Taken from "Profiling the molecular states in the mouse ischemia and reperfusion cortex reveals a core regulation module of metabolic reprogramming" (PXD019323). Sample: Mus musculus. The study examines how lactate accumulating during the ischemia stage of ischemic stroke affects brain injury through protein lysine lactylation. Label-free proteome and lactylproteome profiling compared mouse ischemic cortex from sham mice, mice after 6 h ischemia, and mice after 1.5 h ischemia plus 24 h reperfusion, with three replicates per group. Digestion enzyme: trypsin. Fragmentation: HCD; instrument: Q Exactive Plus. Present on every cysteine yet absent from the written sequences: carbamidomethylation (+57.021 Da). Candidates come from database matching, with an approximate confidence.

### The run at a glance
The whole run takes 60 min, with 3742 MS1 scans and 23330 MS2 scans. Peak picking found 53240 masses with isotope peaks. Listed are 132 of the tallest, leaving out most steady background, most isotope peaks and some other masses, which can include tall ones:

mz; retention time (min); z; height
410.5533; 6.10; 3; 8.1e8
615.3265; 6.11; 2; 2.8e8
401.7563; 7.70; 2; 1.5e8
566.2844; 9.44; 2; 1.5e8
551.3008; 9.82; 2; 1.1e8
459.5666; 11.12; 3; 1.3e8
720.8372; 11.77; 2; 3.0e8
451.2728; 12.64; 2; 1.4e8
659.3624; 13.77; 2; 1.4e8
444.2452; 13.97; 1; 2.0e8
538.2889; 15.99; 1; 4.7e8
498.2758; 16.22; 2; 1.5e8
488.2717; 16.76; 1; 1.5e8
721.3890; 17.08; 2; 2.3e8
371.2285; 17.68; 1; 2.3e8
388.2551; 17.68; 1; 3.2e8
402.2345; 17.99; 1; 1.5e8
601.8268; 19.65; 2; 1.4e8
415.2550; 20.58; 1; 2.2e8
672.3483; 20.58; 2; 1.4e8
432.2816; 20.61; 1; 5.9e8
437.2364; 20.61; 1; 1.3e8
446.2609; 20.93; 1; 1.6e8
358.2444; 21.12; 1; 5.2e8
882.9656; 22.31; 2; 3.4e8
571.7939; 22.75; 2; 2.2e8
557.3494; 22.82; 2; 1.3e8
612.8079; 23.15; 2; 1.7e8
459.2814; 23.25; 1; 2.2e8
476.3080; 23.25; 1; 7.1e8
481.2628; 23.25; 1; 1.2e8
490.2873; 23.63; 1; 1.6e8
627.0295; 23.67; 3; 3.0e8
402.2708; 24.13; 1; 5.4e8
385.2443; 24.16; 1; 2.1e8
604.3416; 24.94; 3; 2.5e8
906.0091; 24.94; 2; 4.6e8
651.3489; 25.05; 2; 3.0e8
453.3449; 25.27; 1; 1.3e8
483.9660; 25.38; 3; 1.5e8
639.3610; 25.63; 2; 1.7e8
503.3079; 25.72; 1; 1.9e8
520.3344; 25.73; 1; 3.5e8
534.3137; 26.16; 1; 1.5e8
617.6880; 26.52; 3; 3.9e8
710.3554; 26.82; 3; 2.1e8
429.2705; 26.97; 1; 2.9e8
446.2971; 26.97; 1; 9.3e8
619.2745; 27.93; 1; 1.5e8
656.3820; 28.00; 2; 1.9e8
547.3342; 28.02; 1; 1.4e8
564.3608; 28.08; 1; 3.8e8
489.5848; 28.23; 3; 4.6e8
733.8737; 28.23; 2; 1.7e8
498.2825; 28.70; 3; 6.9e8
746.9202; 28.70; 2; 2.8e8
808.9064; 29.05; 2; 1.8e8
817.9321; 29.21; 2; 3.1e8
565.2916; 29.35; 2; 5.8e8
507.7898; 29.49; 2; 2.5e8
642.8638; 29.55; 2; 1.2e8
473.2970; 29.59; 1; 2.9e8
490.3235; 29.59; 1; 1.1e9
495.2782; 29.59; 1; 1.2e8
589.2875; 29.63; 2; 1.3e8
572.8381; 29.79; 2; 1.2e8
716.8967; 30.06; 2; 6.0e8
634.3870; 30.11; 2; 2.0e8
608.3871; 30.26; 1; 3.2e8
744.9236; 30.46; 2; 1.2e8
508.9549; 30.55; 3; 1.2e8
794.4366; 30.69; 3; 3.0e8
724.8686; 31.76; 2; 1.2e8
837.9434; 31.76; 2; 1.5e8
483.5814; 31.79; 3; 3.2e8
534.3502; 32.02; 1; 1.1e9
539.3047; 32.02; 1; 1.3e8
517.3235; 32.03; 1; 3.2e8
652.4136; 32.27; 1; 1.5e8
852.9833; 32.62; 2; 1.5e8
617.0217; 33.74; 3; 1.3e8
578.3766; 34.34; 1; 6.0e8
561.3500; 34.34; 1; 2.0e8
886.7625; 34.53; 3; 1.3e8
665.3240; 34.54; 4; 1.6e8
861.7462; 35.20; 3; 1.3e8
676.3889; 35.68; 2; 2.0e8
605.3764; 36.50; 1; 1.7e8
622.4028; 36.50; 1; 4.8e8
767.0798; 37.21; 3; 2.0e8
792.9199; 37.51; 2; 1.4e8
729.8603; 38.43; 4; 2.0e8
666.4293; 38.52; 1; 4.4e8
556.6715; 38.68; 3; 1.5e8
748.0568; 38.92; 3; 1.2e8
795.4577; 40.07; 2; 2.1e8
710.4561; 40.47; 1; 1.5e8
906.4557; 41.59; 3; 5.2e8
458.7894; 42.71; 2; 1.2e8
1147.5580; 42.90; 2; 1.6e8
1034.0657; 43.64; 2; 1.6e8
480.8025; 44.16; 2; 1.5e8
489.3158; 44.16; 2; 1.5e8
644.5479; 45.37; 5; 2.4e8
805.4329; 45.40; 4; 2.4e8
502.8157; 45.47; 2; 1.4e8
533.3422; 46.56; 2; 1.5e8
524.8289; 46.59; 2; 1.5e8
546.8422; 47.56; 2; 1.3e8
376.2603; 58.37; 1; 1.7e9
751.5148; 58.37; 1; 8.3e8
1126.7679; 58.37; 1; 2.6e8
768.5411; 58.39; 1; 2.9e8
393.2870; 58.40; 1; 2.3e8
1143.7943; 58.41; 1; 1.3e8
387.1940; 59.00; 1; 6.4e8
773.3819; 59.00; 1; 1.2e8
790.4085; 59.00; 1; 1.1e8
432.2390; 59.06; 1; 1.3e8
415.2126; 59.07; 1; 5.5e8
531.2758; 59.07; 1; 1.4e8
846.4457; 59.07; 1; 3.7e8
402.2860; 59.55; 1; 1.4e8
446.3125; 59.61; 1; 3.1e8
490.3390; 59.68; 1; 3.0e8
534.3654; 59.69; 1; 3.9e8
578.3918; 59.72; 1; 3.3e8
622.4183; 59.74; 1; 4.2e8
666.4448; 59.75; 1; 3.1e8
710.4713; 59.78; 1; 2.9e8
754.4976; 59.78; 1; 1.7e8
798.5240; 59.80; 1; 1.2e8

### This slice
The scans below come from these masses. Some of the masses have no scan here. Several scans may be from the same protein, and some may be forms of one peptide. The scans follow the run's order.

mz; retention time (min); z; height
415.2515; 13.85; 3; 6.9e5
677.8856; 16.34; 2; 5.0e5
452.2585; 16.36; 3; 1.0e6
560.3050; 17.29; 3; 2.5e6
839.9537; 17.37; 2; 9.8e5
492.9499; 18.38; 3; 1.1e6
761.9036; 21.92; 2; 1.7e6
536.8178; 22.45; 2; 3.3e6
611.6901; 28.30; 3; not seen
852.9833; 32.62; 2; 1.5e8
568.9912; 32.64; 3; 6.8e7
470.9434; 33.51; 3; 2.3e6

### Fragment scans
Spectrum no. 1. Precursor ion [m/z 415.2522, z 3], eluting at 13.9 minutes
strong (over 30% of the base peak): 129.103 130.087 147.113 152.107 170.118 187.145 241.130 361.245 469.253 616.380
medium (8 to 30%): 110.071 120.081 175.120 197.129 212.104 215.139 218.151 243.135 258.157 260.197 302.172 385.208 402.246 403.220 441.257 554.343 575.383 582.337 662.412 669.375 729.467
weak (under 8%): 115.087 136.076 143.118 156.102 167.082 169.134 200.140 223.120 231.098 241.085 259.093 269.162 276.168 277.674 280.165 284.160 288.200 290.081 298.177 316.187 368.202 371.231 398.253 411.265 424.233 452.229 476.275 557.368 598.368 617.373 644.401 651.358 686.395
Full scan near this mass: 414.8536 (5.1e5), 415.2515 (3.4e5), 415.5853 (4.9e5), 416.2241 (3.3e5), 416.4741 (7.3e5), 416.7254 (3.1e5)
Proposed sequence: TRPNLSK[+86.0368]TLK
Chance of being right: 90%
Annotation: y1-H2O (129.103); y1-NH3 (130.087); y1 (147.113); b2-NH3 (241.130); b2 (258.157); y2 (260.197); y3 (361.245); int. RPN (368.202); int. SK[+86.0368]T-H2O (385.208); int. SK[+86.0368]T (403.220); a4 (441.257); b4-NH3 (452.229); b4 (469.253); a5 (554.343); y4-H2O (557.368); y4 (575.383); b5 (582.337); y5-H2O (644.401); b6-H2O (651.358); y5 (662.412); b6 (669.375)

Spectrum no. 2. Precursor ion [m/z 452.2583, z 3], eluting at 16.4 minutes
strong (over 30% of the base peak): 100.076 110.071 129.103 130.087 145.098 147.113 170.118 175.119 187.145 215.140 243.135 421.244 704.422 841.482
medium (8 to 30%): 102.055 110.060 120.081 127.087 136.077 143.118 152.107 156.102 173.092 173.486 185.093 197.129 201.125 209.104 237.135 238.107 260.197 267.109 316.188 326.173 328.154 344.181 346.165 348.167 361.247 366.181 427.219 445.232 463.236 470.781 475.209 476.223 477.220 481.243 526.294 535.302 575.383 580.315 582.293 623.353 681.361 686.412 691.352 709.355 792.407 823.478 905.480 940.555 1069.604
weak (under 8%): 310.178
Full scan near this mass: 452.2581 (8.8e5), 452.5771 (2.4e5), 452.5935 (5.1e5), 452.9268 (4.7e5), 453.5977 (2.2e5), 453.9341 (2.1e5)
Proposed sequence: ATIEVHEK[+86.0368]TLK
Chance of being right: 90%
Annotation: E immonium (102.055); H immonium (110.071); y1-H2O (129.103); y1-NH3 (130.087); a2 (145.098); y1 (147.113); b2 (173.092); y2 (260.197); b6^2+ (326.173); int. TIE (344.181); int. EVH-H2O (348.167); y3 (361.247); int. EVH (366.181); y6^2+ (421.244); int. EK[+86.0368]T-H2O (427.219); int. EK[+86.0368]T (445.232); y7^2+ (470.781); int. HEK[+86.0368] (481.243); y8-H2O^2+ (526.294); y8^2+ (535.302); y4 (575.383); int. VHEK[+86.0368] (580.315); int. HEK[+86.0368]T (582.293); y5-H2O (686.412); y5 (704.422); y6-H2O (823.478); y6 (841.482); y7 (940.555); y8 (1069.604)

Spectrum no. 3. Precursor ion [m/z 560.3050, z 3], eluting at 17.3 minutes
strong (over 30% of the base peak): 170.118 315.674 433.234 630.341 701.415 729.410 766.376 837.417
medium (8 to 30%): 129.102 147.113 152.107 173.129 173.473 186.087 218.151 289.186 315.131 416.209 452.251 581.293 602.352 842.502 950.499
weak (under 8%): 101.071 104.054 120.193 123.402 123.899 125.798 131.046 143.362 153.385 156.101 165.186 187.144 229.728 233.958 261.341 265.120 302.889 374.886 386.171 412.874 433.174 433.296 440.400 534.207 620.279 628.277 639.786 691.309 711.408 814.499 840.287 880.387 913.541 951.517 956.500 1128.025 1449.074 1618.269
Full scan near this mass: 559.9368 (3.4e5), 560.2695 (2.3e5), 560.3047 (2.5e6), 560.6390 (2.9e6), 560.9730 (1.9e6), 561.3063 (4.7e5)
Proposed sequence: RCVK[+86.0368]VLAGQEYAAK
Chance of being right: 90%
Annotation: Q immonium (101.071); y1-H2O (129.102); y1 (147.113); int. GQ (186.087); y2 (218.151); y3 (289.186); int. GQE (315.131); b4^2+ (315.674); int. AGQE (386.171); b3 (416.209); y4 (452.251); y5 (581.293); b4 (630.341); a5 (701.415); b5 (729.410); y7 (766.376); a6 (814.499); y8 (837.417); b6 (842.502); y9 (950.499)

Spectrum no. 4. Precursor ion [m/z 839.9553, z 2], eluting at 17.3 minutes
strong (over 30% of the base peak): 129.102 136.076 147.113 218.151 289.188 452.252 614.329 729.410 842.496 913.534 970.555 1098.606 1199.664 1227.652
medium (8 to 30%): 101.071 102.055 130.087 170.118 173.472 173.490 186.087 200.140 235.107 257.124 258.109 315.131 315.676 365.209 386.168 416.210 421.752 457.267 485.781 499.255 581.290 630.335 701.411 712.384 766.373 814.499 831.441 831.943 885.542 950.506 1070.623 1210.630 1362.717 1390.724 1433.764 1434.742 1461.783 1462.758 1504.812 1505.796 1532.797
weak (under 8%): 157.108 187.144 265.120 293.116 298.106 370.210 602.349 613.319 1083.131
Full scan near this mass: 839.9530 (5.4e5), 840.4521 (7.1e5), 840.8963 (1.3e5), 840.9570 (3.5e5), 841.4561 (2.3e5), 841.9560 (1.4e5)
Same neutral mass as scan 3, in a different charge state and at about the same time. The peaks in common include that scan's b6, y1, y2, y3, y4, y5, y7 and y9.
Proposed sequence: RCVK[+86.0368]VLAGQEYAAK
Chance of being right: 90%
Annotation: Q immonium (101.071); E immonium (102.055); y1-H2O (129.102); y1-NH3 (130.087); Y immonium (136.076); y1 (147.113); int. GQ (186.087); y2-H2O (200.140); y2 (218.151); int. YA (235.107); int. AGQ (257.124); int. QE (258.109); int. EY-CO (265.120); y3 (289.188); int. EY (293.116); int. GQE (315.131); int. LAGQ (370.210); int. AGQE (386.168); b3 (416.210); y4 (452.252); b7^2+ (457.267); b8^2+ (485.781); y5 (581.290); a4 (602.349); b4-NH3 (613.319); b10^2+ (614.329); b4 (630.335); a5 (701.411); b5-NH3 (712.384); b5 (729.410); y7 (766.373); a6 (814.499); p-NH3^2+ (831.441); p-NH3^2+ isotope (831.943); b6 (842.496); a7 (885.542); b7 (913.534); y9 (950.506); b8 (970.555); a9 (1070.623); b9 (1098.606); a10 (1199.664); b10-NH3 (1210.630); b10 (1227.652); a11 (1362.717); b11 (1390.724); y13-H2O (1504.812); y13-NH3 (1505.796); b13 (1532.797)

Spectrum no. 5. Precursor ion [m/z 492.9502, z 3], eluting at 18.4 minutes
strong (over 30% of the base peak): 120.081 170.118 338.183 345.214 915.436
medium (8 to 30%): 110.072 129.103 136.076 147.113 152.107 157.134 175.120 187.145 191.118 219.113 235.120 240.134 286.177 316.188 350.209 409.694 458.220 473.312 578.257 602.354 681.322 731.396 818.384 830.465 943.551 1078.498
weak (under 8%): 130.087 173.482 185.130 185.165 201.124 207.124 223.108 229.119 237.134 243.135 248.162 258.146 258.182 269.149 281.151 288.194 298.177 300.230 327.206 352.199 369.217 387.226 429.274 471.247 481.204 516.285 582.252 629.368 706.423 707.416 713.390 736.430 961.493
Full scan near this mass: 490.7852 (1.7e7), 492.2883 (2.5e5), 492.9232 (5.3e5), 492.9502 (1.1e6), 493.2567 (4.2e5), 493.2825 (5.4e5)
Proposed sequence: FATK[+86.0368]LVEEKPTK
Chance of being right: 85%
Alternative assignments: another sequence or form - 15%
Annotation: F immonium (120.081); y1-H2O (129.103); y1-NH3 (130.087); y1 (147.113); a2 (191.118); b2 (219.113); y2 (248.162); y3-H2O (327.206); y3 (345.214); int. ATK[+86.0368]-H2O (369.217); int. ATK[+86.0368] (387.226); int. TK[+86.0368]L (429.274); int. LVEE (471.247); y4 (473.312); b4-H2O (516.285); y5 (602.354); b5-H2O (629.368); y6-H2O (713.390); y6 (731.396); y7 (830.465); y8 (943.551)

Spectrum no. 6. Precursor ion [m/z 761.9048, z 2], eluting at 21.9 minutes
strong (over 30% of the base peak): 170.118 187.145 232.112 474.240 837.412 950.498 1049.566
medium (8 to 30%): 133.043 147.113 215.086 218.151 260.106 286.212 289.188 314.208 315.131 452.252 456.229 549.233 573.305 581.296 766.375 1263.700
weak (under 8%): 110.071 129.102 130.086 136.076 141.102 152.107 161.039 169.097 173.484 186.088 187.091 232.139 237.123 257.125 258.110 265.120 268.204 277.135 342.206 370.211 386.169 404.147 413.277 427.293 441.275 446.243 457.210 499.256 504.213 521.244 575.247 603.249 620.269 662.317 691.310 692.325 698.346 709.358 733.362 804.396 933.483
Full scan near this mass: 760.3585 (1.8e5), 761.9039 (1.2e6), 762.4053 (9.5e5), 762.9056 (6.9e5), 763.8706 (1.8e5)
Against scan 3, this peptide measures about 156.10 Da lighter. The peaks in common include that scan's y1, y2, y3, y4, y5, y7, y8 and y9. Moved by the same mass: that scan's b3 to 260.106 (b2 here), b4 to 474.240 (b3 here), b5 to 573.305 (b4 here).
Proposed sequence: CVK[+86.0368]VLAGQEYAAK
Chance of being right: 90%
Annotation: y1-H2O (129.102); y1-NH3 (130.086); a1 (133.043); Y immonium (136.076); y1 (147.113); int. GQ (186.088); y2 (218.151); a2 (232.112); int. AGQ (257.125); int. QE (258.110); b2 (260.106); int. VK[+86.0368]-CO (286.212); y3 (289.188); int. VK[+86.0368] (314.208); int. GQE (315.131); b6-H2O^2+ (370.211); int. AGQE (386.169); int. VK[+86.0368]V (413.277); int. K[+86.0368]VL (427.293); a3 (446.243); y4 (452.252); b3-H2O (456.229); b3-NH3 (457.210); b3 (474.240); b4 (573.305); y5 (581.296); y6-NH3 (692.325); y6 (709.358); y7 (766.375); y8 (837.412); y9 (950.498); y10 (1049.566); y11 (1263.700)

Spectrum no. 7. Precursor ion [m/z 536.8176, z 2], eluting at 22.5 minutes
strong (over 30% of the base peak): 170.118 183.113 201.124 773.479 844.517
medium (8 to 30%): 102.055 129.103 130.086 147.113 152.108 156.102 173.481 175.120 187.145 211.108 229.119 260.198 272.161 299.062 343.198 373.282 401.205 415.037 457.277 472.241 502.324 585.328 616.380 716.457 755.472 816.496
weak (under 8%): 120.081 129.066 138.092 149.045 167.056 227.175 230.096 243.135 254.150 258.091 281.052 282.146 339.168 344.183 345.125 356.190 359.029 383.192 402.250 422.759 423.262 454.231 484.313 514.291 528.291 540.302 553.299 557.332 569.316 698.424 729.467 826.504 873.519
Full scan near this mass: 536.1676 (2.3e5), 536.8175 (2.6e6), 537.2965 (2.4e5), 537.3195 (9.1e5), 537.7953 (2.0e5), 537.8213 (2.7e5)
Proposed sequence: EVAGK[+86.0368]ELLK
Chance of being right: 90%
Annotation: a1 (102.055); int. AG (129.066); y1-H2O (129.103); y1-NH3 (130.086); y1 (147.113); a2 (201.124); b2-H2O (211.108); int. LL (227.175); b2 (229.119); int. EL (243.135); y2 (260.198); a3 (272.161); b3-H2O (282.146); b4-H2O (339.168); int. AGK[+86.0368] (343.198); int. K[+86.0368]E (344.183); y3 (373.282); int. GK[+86.0368]E-H2O (383.192); int. GK[+86.0368]E (401.205); y7^2+ (422.759); int. AGK[+86.0368]E (472.241); y4-H2O (484.313); y4 (502.324); int. GK[+86.0368]EL (514.291); b5-H2O (553.299); y5 (716.457); y6-H2O (755.472); y6 (773.479); y7-H2O (826.504); y7 (844.517)

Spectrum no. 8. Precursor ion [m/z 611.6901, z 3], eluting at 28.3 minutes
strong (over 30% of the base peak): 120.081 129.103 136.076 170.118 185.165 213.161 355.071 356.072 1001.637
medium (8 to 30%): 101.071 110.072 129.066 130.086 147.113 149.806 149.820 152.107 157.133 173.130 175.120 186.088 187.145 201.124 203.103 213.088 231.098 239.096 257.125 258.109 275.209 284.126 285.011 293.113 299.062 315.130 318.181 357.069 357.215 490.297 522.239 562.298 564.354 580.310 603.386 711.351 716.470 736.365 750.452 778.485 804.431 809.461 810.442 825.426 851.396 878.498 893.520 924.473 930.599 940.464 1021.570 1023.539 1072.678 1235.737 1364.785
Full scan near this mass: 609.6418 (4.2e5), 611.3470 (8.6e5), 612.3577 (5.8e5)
Proposed sequence: VLAGQEYAAK[+86.0368]IINTKK
Chance of being right: 90%
Annotation: Q immonium (101.071); y1-H2O (129.103); y1-NH3 (130.086); Y immonium (136.076); y1 (147.113); a2 (185.165); b2 (213.161); int. AGQ (257.125); y2 (275.209); int. GQE (315.130); int. AAK[+86.0368] (357.215); y4 (490.297); b6-H2O (580.310); y5 (603.386); y6 (716.470); y7 (930.599); y8 (1001.637); y9 (1072.678); y10 (1235.737); y11 (1364.785)

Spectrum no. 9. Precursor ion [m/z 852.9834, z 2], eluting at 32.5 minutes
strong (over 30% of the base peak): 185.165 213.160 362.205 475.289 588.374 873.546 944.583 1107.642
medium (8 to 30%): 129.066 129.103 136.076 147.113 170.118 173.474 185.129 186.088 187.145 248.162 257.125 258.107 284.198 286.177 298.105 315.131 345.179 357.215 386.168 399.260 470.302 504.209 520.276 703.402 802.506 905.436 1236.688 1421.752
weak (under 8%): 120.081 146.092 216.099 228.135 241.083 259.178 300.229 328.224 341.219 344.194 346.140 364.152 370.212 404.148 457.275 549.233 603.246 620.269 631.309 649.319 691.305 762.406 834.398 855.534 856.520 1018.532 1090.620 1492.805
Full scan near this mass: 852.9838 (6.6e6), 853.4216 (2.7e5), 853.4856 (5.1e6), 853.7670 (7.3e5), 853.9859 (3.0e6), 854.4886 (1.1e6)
Against scan 8, the neutral mass is about 128.10 Da lighter. Shared peaks include that scan's b2 and y1. Shifted by that mass: scan 8's y4 to 362.205 (y3 here), y5 to 475.289 (y4 here), y6 to 588.374 (y5 here), y7 to 802.506 (y6 here), y8 to 873.546 (y7 here).
Proposed sequence: VLAGQEYAAK[+86.0368]IINTK
Chance of being right: 90%
Annotation: int. AG (129.066); y1-H2O (129.103); Y immonium (136.076); y1 (147.113); int. LA (185.129); a2 (185.165); int. GQ (186.088); b2 (213.160); int. NT (216.099); int. IN (228.135); y2 (248.162); int. AGQ (257.125); int. QE (258.107); b3 (284.198); int. AK[+86.0368] (286.177); int. K[+86.0368]I-CO (300.229); int. GQE (315.131); int. K[+86.0368]I (328.224); b4 (341.219); y3-H2O (344.194); y3-NH3 (345.179); int. EYA-H2O (346.140); int. AAK[+86.0368] (357.215); y3 (362.205); int. EYA (364.152); int. LAGQ (370.212); int. AGQE (386.168); int. AK[+86.0368]I (399.260); y4-H2O (457.275); int. AAK[+86.0368]I (470.302); y4 (475.289); int. YAAK[+86.0368] (520.276); y5 (588.374); y6 (802.506); y7-H2O (855.534); y7-NH3 (856.520); y7 (873.546); y8 (944.583); y9-NH3 (1090.620); y9 (1107.642); y10 (1236.688); y13 (1492.805)

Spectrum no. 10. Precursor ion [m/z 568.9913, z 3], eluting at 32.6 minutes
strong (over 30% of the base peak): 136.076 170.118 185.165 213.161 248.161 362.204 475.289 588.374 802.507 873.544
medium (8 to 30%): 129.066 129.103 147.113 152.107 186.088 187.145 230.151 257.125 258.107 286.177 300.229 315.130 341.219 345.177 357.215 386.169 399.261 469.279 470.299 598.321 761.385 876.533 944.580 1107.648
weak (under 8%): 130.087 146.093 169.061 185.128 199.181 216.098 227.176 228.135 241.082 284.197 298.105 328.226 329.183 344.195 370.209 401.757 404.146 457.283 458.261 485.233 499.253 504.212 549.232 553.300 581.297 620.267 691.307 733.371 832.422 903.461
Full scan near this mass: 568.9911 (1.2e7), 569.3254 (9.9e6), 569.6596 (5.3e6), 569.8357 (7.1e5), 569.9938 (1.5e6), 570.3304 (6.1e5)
Same neutral mass as scan 9, in a different charge state and at about the same time. Shared peaks include scan 9's y2, y3, y4, y5, y6, y7, y8 and y9.
Proposed sequence: VLAGQEYAAK[+86.0368]IINTK
Chance of being right: 90%
Annotation: int. AG (129.066); y1-H2O (129.103); y1-NH3 (130.087); Y immonium (136.076); y1 (147.113); int. LA (185.128); a2 (185.165); int. GQ (186.088); int. II-CO (199.181); b2 (213.161); int. NT (216.098); int. II (227.176); int. IN (228.135); y2-H2O (230.151); y2 (248.161); int. AGQ (257.125); b3 (284.197); y5-NH3^2+ (286.177); int. K[+86.0368]I-CO (300.229); int. GQE (315.130); int. K[+86.0368]I (328.226); int. INT (329.183); b4 (341.219); y3-H2O (344.195); y3-NH3 (345.177); int. AAK[+86.0368] (357.215); y3 (362.204); int. LAGQ (370.209); int. AGQE (386.169); int. AK[+86.0368]I (399.261); y6^2+ (401.757); y4-H2O (457.283); y4-NH3 (458.261); b5 (469.279); int. AAK[+86.0368]I (470.299); y4 (475.289); b6-NH3 (581.297); y5 (588.374); b6 (598.321); b7 (761.385); y6 (802.507); b8 (832.422); y7 (873.544); b9 (903.461); y8 (944.580); y9 (1107.648)

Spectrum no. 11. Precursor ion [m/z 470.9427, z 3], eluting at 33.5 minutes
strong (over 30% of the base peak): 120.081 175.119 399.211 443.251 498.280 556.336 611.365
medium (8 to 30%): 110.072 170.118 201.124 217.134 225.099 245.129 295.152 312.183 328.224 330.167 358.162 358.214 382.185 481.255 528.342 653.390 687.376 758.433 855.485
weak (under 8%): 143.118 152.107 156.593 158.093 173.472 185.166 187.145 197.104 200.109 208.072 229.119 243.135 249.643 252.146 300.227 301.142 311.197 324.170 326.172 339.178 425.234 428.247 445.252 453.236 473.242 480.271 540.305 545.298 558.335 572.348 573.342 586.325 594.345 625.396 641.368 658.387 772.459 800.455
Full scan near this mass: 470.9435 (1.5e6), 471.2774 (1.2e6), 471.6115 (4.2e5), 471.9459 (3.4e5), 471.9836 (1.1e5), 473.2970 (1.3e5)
Proposed sequence: LK[+86.0368]DLPFIVSHR
Chance of being right: 60%
Alternative assignments: another sequence or form - 40%
Annotation: H immonium (110.072); F immonium (120.081); y2^2+ (156.593); y1-NH3 (158.093); y1 (175.119); int. SH-CO (197.104); y3^2+ (200.109); int. DL-CO (201.124); int. PF-CO (217.134); int. SH (225.099); int. DL (229.119); int. PF (245.129); y4^2+ (249.643); y2-NH3 (295.152); a2 (300.227); b2-NH3 (311.197); int. VSH (324.170); int. DLP (326.172); b2 (328.224); int. K[+86.0368]D (330.167); int. LPF (358.214); y3-NH3 (382.185); y3 (399.211); y7^2+ (428.247); b3 (443.251); int. DLPF (473.242); y4-H2O (480.271); y4-NH3 (481.255); y4 (498.280); a4 (528.342); int. K[+86.0368]DLP (540.305); b4 (556.336); y5 (611.365); a5 (625.396); b5 (653.390); y6 (758.433); a6 (772.459); b6 (800.455); y7 (855.485)

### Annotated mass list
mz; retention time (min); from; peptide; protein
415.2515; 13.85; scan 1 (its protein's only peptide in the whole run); TRPNLSK[+86.0368]TLK; Uba3 (rests on one peptide)
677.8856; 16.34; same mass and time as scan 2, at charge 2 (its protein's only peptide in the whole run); ATIEVHEK[+86.0368]TLK; Chl1 (rests on one peptide)
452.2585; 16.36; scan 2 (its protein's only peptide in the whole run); ATIEVHEK[+86.0368]TLK; Chl1 (rests on one peptide)
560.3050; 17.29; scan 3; RCVK[+86.0368]VLAGQEYAAK; Camk2a
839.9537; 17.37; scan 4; RCVK[+86.0368]VLAGQEYAAK; Camk2a
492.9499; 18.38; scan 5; FATK[+86.0368]LVEEKPTK; Tpp2
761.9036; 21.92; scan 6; CVK[+86.0368]VLAGQEYAAK; Camk2a
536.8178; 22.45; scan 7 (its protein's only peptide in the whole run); EVAGK[+86.0368]ELLK; Blvra (rests on one peptide)
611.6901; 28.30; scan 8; VLAGQEYAAK[+86.0368]IINTKK; Camk2a
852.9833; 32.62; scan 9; VLAGQEYAAK[+86.0368]IINTK; Camk2a
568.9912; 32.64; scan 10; VLAGQEYAAK[+86.0368]IINTK; Camk2a
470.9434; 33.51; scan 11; LK[+86.0368]DLPFIVSHR (uncertain); Tpp2, if the peptide is right

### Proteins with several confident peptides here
- Scans 3, 4, 6, 8, 9 and 10: 4 peptides of Calcium/calmodulin-dependent protein kinase type II subunit alpha (Camk2a, P11798). These scans cover residues 29-48 of its 478 residues.